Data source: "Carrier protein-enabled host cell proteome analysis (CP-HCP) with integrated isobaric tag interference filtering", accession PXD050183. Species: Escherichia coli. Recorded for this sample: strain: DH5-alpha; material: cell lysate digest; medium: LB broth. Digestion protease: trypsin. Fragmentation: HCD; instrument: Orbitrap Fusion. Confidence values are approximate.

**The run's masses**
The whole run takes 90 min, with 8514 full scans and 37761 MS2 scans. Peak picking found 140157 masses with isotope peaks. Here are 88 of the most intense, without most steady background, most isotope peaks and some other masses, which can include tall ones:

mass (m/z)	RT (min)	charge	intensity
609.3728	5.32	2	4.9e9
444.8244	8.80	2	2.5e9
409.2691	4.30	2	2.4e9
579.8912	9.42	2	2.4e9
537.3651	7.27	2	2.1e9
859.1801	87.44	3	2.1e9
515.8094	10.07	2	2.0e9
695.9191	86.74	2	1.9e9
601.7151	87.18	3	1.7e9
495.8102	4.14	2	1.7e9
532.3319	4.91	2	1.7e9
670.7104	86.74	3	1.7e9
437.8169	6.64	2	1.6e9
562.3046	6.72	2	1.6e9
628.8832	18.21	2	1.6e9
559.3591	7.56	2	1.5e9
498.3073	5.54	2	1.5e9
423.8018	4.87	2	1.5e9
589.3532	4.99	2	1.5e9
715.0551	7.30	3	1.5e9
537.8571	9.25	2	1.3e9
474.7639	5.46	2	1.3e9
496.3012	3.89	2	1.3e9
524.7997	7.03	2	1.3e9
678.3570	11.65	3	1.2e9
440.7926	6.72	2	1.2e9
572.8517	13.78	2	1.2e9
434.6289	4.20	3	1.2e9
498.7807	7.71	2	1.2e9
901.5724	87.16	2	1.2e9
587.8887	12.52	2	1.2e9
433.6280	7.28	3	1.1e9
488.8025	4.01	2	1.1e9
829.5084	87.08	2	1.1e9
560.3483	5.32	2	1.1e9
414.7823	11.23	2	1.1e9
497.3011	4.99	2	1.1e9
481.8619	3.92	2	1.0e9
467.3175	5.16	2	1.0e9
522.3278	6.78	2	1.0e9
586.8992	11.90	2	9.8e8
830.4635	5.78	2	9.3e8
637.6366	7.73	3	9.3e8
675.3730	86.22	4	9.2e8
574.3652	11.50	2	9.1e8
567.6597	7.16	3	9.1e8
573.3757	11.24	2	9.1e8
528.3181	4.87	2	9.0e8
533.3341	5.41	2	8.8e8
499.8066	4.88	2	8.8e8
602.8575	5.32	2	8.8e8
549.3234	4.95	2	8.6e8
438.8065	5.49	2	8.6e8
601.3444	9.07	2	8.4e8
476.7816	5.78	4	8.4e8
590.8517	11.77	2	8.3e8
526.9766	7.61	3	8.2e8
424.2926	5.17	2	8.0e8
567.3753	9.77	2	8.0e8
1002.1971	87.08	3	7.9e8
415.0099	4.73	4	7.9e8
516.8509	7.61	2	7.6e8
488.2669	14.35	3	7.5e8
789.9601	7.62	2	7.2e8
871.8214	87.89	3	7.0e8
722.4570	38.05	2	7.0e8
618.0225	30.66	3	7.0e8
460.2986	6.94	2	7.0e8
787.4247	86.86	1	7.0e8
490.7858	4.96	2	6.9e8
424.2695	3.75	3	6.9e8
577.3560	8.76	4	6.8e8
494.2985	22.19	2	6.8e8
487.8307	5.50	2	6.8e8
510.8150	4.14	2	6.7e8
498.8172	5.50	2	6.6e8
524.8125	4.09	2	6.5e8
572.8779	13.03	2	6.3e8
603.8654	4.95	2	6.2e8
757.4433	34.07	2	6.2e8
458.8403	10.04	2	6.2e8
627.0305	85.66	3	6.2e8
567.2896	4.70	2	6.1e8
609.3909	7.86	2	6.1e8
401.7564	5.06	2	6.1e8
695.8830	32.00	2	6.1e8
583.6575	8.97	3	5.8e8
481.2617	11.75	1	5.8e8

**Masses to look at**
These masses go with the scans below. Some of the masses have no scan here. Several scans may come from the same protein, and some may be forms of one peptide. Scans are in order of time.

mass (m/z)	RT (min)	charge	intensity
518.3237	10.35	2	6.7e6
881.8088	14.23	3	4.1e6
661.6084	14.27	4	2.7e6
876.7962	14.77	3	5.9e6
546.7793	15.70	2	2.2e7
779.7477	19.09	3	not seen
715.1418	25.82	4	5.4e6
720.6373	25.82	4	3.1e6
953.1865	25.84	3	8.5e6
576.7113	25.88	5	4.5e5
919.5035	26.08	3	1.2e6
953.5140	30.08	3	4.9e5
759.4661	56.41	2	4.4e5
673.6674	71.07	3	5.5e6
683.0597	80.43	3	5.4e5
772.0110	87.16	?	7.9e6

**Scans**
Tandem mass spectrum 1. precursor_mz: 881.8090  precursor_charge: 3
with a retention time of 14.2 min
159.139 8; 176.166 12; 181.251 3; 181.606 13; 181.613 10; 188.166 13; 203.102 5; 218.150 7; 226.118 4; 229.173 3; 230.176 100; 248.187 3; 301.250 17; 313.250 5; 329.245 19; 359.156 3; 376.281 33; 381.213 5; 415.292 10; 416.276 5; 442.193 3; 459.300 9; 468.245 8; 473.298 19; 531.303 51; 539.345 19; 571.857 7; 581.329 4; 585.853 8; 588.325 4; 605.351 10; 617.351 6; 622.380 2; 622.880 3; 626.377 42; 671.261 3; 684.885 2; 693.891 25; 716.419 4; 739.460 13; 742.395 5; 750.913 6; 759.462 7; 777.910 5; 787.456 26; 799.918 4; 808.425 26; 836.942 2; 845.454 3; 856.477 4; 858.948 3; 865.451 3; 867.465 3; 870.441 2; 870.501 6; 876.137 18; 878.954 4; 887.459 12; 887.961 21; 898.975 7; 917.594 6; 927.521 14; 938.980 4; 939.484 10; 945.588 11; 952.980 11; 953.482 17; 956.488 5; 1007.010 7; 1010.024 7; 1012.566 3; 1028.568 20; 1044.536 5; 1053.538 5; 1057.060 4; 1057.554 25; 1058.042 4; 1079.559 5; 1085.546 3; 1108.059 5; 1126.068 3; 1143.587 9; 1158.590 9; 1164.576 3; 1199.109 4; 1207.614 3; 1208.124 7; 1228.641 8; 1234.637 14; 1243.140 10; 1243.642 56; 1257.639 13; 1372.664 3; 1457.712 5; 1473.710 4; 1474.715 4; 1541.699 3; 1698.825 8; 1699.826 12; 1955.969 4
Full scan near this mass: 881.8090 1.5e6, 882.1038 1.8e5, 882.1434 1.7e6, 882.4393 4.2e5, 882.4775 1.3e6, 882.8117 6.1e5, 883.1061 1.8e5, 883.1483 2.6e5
Explained peaks:
226.118 PQ internal
301.250 a1+
329.245 b1+
376.281 y1+
415.292 GK(+229.16) internal
416.276 b2+
442.193 PQTD internal
473.298 b5++
531.303 b3+
539.345 y2+
585.853 b7++
588.325 b4+
617.351 SDGK(+229.16) internal
626.377 y3+
684.885 b9-H2O++
693.891 b9++
739.460 y4+
742.395 b10-NH3++
750.913 b10++
799.918 b11-NH3++
808.425 b11++
858.948 b12++
870.501 y5+
876.137 parent-NH3+++
878.954 b13-NH3++
887.459 b13++
887.961 b13++ isotope
917.594 a5+
927.521 y6+
945.588 b5+
952.980 b14++
953.482 b14++ isotope
1028.568 y7+
1044.536 b16-NH3++
1057.060 y15++
1126.068 b17-NH3++
1143.587 y8+
1257.639 y9+
1372.664 y10+
1473.710 y11+
1474.715 y11+ isotope
1698.825 y13+
1699.826 y13+ isotope
Possible identities:
* (+229.16)-VSDGK(+229.16)PQTDNDTGMISYK(+229.16) (0.99)

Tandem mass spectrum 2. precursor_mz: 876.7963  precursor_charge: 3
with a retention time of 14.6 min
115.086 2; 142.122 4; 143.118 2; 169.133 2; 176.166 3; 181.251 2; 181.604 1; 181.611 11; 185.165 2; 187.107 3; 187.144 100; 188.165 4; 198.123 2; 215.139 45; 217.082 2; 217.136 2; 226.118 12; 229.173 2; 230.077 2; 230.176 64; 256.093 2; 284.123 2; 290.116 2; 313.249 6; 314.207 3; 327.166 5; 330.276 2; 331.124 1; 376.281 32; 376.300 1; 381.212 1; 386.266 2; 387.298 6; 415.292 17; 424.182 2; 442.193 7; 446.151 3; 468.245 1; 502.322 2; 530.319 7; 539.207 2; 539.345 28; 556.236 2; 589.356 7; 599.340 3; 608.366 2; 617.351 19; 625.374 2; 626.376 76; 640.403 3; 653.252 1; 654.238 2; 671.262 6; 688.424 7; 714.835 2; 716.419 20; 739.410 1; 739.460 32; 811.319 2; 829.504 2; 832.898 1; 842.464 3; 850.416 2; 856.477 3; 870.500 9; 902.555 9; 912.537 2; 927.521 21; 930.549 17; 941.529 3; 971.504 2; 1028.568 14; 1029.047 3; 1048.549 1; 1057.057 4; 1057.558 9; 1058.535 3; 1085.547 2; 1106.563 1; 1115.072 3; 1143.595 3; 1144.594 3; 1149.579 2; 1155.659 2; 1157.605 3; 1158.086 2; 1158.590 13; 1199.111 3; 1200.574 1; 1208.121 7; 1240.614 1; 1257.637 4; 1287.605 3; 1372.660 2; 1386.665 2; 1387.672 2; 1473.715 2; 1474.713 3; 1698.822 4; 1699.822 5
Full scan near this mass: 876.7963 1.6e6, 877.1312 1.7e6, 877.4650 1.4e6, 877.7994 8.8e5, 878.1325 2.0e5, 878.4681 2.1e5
Compared with scan 1, this peptide measures about 15.04 Da lighter. Recurring here: that scan's y6+, y7+, y8+, y9+, y10+, y11+, y13+ and y15++. Moved by the same mass: that scan's b1+ to 314.207 (b3+ here), b5+ to 930.549 (b7+ here).
Explained peaks:
187.107 VS internal
187.144 a2+
198.123 PQ-CO internal
215.139 b2+
217.082 TD internal
226.118 PQ internal
230.077 DN internal
290.116 TGM internal
314.207 b3+
327.166 PQT internal
331.124 TDN internal
376.281 y1+
442.193 PQTD internal
446.151 TDND internal
530.319 DGK(+229.16) internal
539.345 y2+
556.236 PQTDN internal
608.366 y3-H2O+
617.351 SDGK(+229.16) internal
626.376 y3+
640.403 GK(+229.16)PQ internal
671.262 PQTDND internal
739.460 y4+
870.500 y5+
902.555 a7+
912.537 b7-H2O+
927.521 y6+
930.549 b7+
1028.568 y7+
1048.549 y15-NH3++
1057.057 y15++
1057.558 y15++ isotope
1143.595 y8+
1144.594 y8+ isotope
1149.579 y17-NH3++
1155.659 b9+
1158.086 y17++
1199.111 y18-NH3++
1240.614 y9-NH3+
1257.637 y9+
1372.660 y10+
1473.715 y11+
1474.713 y11+ isotope
1698.822 y13+
1699.822 y13+ isotope
Possible identities:
* TIVSDGK(+229.16)PQTDNDTGMISYK(+229.16) (0.99)

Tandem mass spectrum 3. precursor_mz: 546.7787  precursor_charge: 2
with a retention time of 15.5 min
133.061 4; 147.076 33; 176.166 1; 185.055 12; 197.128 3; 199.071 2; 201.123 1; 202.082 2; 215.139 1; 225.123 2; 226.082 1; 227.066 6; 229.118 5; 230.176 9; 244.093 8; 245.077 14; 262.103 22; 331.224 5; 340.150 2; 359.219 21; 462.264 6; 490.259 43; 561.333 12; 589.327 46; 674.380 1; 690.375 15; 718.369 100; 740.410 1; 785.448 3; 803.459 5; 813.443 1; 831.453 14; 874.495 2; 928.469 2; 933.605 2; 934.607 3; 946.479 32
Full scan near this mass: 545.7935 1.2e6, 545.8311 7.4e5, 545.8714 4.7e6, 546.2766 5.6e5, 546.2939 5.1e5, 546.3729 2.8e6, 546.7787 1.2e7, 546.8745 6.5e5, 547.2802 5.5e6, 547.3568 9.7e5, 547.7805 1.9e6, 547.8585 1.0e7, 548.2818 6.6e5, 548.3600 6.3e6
Explained peaks:
147.076 y1+
201.123 VE-CO internal
229.118 VE internal
244.093 y2-H2O+
245.077 y2-NH3+
262.103 y2+
331.224 a1+
359.219 b1+
462.264 a2+
490.259 b2+
561.333 a3+
589.327 b3+
690.375 a4+
718.369 b4+
803.459 a5+
813.443 b5-H2O+
831.453 b5+
928.469 b6-H2O+
946.479 b6+
Possible identities:
* (+229.16)-EMVELDQ (0.99)

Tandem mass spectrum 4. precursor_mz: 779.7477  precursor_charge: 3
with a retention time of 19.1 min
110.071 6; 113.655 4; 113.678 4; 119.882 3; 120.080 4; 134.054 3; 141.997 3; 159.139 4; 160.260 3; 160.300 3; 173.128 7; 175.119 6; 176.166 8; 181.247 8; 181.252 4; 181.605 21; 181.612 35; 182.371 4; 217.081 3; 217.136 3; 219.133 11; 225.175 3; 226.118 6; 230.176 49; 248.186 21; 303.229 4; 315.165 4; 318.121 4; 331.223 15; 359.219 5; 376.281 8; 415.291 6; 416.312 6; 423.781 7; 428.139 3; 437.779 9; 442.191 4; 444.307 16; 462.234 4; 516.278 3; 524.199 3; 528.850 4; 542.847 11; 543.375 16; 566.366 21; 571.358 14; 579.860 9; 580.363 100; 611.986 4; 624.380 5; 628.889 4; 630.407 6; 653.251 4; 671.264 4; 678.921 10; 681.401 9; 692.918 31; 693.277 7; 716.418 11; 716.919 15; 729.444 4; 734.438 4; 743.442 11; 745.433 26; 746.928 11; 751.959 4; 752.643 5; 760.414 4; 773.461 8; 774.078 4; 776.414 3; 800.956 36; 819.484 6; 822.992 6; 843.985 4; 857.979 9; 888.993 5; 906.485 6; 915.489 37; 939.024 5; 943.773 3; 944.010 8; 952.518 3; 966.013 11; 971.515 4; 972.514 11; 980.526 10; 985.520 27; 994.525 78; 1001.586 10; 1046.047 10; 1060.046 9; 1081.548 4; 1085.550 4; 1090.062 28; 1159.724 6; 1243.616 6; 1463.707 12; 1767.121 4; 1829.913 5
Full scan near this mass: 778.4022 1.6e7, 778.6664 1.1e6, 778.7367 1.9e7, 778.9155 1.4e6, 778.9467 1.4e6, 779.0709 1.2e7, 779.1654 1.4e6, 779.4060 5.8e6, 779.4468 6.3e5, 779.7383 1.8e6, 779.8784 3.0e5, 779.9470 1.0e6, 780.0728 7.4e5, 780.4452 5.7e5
Explained peaks:
219.133 y2+
226.118 PQ internal
303.229 a1+
331.223 b1+
415.291 GK(+229.16) internal
416.312 a2+
444.307 b2+
543.375 b3+
571.358 b7-H2O++
580.363 b7++
628.889 b8++
630.407 b4+
671.264 PQTDND internal
692.918 b9++
734.438 b10-H2O++
743.442 b10++
745.433 b5+
774.078 parent-NH3+++
800.956 b11++
857.979 b12++
906.485 b13-H2O++
915.489 b13++
966.013 b14++
985.520 b15-H2O++
994.525 b15++
1060.046 b16++
1159.724 b7+
Possible identities:
* (+229.16)-TIVSDGK(+229.16)PQTDNDTGMIS (0.99)

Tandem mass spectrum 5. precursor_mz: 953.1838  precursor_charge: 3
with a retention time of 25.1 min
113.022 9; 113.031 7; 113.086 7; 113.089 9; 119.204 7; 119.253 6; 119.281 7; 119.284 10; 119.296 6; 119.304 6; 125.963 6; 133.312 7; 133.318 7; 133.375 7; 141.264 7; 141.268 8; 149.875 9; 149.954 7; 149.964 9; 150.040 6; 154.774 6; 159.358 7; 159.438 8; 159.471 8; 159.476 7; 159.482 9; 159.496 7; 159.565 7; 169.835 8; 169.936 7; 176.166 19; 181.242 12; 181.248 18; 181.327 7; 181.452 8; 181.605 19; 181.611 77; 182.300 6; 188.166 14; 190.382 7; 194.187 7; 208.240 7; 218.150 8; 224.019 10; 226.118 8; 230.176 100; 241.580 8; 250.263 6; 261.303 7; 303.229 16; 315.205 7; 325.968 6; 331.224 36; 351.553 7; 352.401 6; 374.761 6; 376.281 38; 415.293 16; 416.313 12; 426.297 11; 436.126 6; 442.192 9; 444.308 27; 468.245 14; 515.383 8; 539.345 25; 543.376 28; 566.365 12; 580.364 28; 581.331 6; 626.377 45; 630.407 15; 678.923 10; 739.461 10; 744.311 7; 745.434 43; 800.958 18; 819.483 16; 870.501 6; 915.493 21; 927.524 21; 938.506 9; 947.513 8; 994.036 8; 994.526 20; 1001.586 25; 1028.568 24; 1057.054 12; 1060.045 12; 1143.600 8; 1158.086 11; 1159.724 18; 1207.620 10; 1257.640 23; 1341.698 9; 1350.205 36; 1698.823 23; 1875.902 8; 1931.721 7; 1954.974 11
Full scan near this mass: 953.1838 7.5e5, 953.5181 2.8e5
Relative to scan 2, the neutral mass is about 229.16 Da heavier. The peaks in common include that scan's y5+, y6+, y7+, y8+, y9+, y13+, y15++ and y17++. Shifted by that mass: that scan's b2+ to 444.308, b3+ to 543.376, b7+ to 1159.724.
Explained peaks:
303.229 a1+
331.224 b1+
376.281 y1+
415.293 GK(+229.16) internal
416.313 a2+
426.297 b2-H2O+
444.308 b2+
515.383 a3+
539.345 y2+
543.376 b3+
580.364 b7++
626.377 y3+
630.407 b4+
739.461 y4+
745.434 b5+
800.958 b11++
870.501 y5+
915.493 b13++
927.524 y6+
947.513 parent-NH3+++
994.526 b15++
1028.568 y7+
1057.054 y15++
1060.045 b16++
1143.600 y8+
1158.086 y17++
1159.724 b7+
1207.620 y18++
1257.640 y9+
1698.823 y13+
Possible identities:
* (+229.16)-TIVSDGK(+229.16)PQTDNDTGMISYK(+229.16) (0.99)

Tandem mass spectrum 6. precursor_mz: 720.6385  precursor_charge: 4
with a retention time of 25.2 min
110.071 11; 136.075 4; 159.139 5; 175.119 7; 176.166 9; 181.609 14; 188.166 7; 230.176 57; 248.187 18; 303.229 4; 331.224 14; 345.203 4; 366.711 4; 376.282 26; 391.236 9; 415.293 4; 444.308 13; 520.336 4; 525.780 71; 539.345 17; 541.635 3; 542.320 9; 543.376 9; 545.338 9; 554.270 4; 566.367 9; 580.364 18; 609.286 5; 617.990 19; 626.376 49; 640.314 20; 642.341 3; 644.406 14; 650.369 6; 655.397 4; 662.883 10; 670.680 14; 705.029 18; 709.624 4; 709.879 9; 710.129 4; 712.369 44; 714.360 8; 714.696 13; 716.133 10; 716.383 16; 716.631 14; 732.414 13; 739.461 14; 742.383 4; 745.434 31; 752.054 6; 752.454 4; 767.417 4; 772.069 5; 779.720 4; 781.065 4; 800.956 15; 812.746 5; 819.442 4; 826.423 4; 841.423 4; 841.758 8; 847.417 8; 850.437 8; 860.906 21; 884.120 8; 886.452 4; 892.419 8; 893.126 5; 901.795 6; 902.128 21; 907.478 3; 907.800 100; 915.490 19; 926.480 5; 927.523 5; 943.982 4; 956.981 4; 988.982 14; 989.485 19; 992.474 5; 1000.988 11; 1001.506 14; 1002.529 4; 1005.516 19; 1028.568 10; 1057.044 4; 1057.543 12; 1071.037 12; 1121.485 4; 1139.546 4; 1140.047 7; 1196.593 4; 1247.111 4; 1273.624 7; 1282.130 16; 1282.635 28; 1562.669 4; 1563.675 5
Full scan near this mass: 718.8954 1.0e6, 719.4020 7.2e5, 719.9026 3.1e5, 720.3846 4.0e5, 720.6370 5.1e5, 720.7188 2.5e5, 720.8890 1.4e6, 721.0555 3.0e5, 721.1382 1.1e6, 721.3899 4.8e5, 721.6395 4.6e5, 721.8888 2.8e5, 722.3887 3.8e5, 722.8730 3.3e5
Relative to scan 5, the neutral mass is about 22.00 Da heavier. Recurring here: scan 5's b7++, b11++, y1+, y2+, y3+, y4+, y6+ and y7+. Shifted by that mass, divided by the ion's charge: that scan's b13++ to 926.480, b15++ to 1005.516, b16++ to 1071.037.
Explained peaks:
136.075 Imm-Y
303.229 a1+
331.224 b1+
376.282 y1+
444.308 b2+
539.345 y2+
543.376 b3+
580.364 b7++
626.376 y3+
640.314 y9++
712.369 y15+++
716.133 parent-H2O++++
716.383 parent-NH3++++
716.631 parent-NH3++++ isotope
739.461 y4+
745.434 b5+
779.720 y17+++
800.956 b11++
812.746 y18+++
850.437 y19+++
860.906 y13++
926.480 b13++
927.523 y6+
1005.516 b15++
1028.568 y7+
1071.037 b16++
Possible identities:
* (+229.16)-TIVSDGK(+229.16)PQTDNDTGMISYK(+229.16) + a sodium ion in place of a proton (+21.982 Da) (site open) (0.90)

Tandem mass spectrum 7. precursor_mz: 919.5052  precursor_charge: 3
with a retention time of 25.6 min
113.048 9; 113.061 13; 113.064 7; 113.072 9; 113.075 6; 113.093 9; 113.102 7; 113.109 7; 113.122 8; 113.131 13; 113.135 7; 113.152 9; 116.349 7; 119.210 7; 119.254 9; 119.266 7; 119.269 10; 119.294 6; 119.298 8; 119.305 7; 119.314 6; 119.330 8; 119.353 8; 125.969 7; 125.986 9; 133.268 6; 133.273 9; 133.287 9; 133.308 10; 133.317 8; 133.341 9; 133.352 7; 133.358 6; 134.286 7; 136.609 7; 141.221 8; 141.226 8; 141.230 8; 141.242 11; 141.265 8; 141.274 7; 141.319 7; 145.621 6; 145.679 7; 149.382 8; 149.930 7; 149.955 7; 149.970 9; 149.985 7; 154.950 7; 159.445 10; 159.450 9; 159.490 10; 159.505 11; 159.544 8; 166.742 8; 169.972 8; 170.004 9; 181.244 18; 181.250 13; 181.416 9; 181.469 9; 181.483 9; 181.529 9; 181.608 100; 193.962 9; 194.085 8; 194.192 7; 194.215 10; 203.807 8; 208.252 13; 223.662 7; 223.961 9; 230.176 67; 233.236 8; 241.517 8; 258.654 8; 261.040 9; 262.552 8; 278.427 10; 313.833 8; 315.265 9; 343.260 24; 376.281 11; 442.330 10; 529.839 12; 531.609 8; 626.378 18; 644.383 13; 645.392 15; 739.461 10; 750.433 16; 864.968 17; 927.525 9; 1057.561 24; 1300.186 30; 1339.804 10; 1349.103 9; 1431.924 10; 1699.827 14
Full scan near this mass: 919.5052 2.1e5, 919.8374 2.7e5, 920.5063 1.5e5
Relative to scan 5, the neutral mass is about 101.04 Da lighter. Recurring here: that scan's y1+, y3+, y4+ and y6+. Moved by the same mass, divided by the ion's charge: scan 5's b3+ to 442.330 (b2+ here), b7++ to 529.839 (b6++ here), b11++ to 750.433 (b10++ here), b13++ to 864.968 (b12++ here).
Explained peaks:
315.265 a1+
343.260 b1+
376.281 y1+
442.330 b2+
529.839 b6++
626.378 y3+
644.383 b4+
739.461 y4+
750.433 b10++
864.968 b12++
927.525 y6+
1057.561 b16-NH3++
Possible identities:
* (+229.16)-IVSDGK(+229.16)PQTDNDTGMISYK(+229.16) (0.99)

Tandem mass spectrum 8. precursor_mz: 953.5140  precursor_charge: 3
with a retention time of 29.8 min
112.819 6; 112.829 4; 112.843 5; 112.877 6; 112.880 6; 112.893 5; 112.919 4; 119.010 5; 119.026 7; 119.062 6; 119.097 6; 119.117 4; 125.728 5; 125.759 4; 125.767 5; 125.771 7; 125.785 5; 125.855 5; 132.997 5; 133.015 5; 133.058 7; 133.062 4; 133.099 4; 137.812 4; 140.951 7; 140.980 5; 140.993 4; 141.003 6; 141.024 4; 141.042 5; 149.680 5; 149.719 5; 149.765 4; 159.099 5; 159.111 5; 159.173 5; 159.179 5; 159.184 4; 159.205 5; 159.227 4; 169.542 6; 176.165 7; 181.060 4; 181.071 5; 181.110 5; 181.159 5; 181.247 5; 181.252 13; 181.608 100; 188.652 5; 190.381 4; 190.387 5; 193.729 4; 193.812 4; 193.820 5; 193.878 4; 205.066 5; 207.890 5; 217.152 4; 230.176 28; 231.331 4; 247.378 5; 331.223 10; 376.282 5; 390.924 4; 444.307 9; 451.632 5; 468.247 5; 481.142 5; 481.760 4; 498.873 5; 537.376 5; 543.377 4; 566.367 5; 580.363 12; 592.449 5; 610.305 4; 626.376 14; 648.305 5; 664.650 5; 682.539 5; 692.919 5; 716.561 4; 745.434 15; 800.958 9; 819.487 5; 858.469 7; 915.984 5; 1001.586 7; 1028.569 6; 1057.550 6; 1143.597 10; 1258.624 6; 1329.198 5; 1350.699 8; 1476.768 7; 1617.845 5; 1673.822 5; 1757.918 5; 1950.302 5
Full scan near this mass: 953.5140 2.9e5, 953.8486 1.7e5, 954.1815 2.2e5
Relative to scan 5, the neutral mass is about 0.99 Da heavier. Recurring here: that scan's b3+, b5+, b7++, b11++, y1+, y3+, y7+ and y8+. Moved by the same mass, divided by the ion's charge: that scan's b13++ to 915.984, y9+ to 1258.624, y15++ to 1057.550.
Explained peaks:
331.223 b1+
376.282 y1+
444.307 b2+
543.377 b3+
580.363 b7++
626.376 y3+
692.919 b9++
745.434 b5+
800.958 b11++
858.469 b12++
915.984 b13++
1028.569 y7+
1057.550 y15++
1143.597 y8+
1258.624 y9+
Possible identities:
* (+229.16)-TIVSDGK(+229.16)PQTDN(+0.98)DTGMISYK(+229.16) (0.99)

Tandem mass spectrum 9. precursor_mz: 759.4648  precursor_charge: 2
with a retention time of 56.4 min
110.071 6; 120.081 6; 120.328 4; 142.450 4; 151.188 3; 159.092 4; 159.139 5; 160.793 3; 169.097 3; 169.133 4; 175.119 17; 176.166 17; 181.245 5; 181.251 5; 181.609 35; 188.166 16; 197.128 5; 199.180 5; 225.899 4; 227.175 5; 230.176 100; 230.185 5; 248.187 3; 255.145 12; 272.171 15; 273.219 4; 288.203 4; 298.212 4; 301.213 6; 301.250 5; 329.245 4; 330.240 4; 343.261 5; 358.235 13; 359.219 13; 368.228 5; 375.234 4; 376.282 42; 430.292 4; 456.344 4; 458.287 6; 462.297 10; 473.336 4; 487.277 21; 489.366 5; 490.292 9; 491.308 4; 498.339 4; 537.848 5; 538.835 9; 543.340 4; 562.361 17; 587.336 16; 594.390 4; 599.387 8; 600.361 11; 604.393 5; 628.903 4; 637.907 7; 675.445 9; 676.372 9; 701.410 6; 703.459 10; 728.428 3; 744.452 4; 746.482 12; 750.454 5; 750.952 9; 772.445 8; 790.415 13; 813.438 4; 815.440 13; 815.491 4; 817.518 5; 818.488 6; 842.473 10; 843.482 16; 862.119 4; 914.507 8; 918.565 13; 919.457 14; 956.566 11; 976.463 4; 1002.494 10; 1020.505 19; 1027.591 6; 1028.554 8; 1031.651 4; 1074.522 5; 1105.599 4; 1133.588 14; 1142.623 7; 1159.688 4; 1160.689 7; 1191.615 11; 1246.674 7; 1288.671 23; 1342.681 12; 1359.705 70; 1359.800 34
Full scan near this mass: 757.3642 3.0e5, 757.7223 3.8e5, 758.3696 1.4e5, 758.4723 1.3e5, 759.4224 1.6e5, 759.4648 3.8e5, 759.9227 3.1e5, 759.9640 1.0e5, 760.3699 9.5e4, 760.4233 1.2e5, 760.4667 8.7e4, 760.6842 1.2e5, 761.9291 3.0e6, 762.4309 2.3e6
Explained peaks:
159.092 Imm-W
330.240 a1+
358.235 b1+
376.282 y1+
487.277 b2+
562.361 y2+
600.361 b3+
675.445 y3+
701.410 b4+
744.452 a5+
746.482 y4+
750.454 parent-H2O++
750.952 parent-NH3++
772.445 b5+
815.491 a6+
817.518 y5+
843.482 b6+
918.565 y6+
956.566 b7+
1031.651 y7+
1160.689 y8+
Possible identities:
* (+229.16)-QEITAALWK(+229.16) (0.99)

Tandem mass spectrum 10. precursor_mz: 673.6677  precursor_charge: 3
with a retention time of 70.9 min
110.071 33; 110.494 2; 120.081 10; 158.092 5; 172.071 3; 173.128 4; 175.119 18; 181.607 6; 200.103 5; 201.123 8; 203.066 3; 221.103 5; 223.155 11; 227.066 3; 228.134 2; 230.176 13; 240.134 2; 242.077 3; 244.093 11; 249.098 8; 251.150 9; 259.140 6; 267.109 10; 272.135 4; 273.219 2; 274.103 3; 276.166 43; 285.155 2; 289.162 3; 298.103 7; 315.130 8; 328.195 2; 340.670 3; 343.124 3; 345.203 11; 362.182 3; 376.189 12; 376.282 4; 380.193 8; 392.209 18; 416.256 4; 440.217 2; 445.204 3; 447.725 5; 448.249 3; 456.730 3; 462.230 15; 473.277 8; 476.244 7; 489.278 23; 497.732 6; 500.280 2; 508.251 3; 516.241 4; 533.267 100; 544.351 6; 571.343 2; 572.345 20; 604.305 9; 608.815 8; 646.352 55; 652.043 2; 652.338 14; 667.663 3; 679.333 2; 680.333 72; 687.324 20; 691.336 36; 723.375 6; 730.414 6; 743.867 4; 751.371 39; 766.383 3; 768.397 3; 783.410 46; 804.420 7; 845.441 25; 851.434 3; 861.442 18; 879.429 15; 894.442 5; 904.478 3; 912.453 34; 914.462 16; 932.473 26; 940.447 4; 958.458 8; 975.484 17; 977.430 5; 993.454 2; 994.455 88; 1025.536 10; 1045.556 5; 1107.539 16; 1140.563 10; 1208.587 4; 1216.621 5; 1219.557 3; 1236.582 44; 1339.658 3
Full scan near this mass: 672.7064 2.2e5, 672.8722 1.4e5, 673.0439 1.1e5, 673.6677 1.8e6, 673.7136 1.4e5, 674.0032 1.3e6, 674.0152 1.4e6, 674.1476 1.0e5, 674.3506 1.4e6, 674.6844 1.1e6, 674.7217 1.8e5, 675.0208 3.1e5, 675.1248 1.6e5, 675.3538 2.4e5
Explained peaks:
158.092 y1-NH3+
175.119 y1+
272.135 y2-NH3+
289.162 y2+
440.217 y7++
497.732 y8++
667.663 parent-H2O+++
879.429 y7+
894.442 b6-H2O+
912.453 b6+
977.430 y8-NH3+
994.455 y8+
1025.536 b7+
1107.539 y9+
1140.563 b8+
Possible identities:
* (+229.16)-DGYIAYIDELYNANR (0.90)

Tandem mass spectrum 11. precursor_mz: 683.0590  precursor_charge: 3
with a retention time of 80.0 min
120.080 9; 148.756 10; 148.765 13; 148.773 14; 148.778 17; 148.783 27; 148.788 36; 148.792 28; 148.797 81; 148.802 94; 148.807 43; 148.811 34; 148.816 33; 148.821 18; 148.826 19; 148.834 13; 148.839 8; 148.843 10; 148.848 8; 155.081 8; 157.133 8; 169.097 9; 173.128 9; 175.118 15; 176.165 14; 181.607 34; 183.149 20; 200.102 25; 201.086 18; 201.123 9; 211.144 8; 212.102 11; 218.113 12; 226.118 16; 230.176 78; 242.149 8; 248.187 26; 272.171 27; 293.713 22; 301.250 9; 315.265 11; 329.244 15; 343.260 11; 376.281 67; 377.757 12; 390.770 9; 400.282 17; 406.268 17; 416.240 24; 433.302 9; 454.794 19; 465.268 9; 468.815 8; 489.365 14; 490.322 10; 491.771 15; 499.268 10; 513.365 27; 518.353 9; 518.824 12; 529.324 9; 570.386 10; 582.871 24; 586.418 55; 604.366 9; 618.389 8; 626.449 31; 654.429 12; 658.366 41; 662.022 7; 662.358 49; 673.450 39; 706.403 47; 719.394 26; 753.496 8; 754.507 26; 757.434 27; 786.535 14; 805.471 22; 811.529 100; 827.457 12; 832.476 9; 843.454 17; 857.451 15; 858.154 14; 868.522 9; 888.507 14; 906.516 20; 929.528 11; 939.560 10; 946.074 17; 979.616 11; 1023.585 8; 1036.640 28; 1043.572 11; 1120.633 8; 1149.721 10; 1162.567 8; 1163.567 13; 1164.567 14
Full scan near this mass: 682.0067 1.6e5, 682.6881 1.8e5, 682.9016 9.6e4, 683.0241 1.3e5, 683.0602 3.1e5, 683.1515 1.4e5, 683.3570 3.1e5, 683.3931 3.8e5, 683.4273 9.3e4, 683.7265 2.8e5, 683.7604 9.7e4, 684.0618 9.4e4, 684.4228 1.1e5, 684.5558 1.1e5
Explained peaks:
293.713 y3++
376.281 y1+
416.240 b2+
489.365 y2+
529.324 b3+
586.418 y3+
658.366 b4+
673.450 y4+
757.434 b5+
786.535 y5+
1162.567 b9+
Possible identities:
* (+229.16)-ADIEVSTC(+57.02)GVISPLK(+229.16) (0.99)

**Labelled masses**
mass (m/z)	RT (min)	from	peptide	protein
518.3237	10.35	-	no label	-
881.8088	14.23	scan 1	(+229.16)-VSDGK(+229.16)PQTDNDTGMISYK(+229.16)	ygdI
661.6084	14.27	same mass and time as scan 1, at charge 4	(+229.16)-VSDGK(+229.16)PQTDNDTGMISYK(+229.16)	ygdI
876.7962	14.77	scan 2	TIVSDGK(+229.16)PQTDNDTGMISYK(+229.16)	ygdI
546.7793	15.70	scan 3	(+229.16)-EMVELDQ	ygdI
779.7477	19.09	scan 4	(+229.16)-TIVSDGK(+229.16)PQTDNDTGMIS	ygdI
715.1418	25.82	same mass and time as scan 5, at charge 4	(+229.16)-TIVSDGK(+229.16)PQTDNDTGMISYK(+229.16)	ygdI
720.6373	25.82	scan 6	(+229.16)-TIVSDGK(+229.16)PQTDNDTGMISYK(+229.16) and a sodium ion in place of a proton (+21.982 Da), position not fixed by the fragments	ygdI
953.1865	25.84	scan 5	(+229.16)-TIVSDGK(+229.16)PQTDNDTGMISYK(+229.16)	ygdI
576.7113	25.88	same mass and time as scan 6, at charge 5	(+229.16)-TIVSDGK(+229.16)PQTDNDTGMISYK(+229.16) with a sodium ion in place of a proton (+21.982 Da); the site is not settled	ygdI
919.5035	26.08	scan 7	(+229.16)-IVSDGK(+229.16)PQTDNDTGMISYK(+229.16)	ygdI
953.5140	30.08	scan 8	(+229.16)-TIVSDGK(+229.16)PQTDN(+0.98)DTGMISYK(+229.16)	ygdI
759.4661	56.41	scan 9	(+229.16)-QEITAALWK(+229.16)	speD
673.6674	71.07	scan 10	(+229.16)-DGYIAYIDELYNANR	speD
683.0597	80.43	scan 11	(+229.16)-ADIEVSTC(+57.02)GVISPLK(+229.16)	speD
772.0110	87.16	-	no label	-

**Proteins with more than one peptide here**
- Scans 1, 2, 3, 4, 5, 6, 7 and 8: 5 peptides of Uncharacterized lipoprotein YgdI (ygdI, P65292). These scans cover residues 34-53 and 69-75 of its 75 residues.
- Scans 9, 10 and 11: 3 peptides of S-adenosylmethionine decarboxylase proenzyme (speD, P0A7F7). These scans cover residues 33-47, 133-147 and 242-250 of its 264 residues.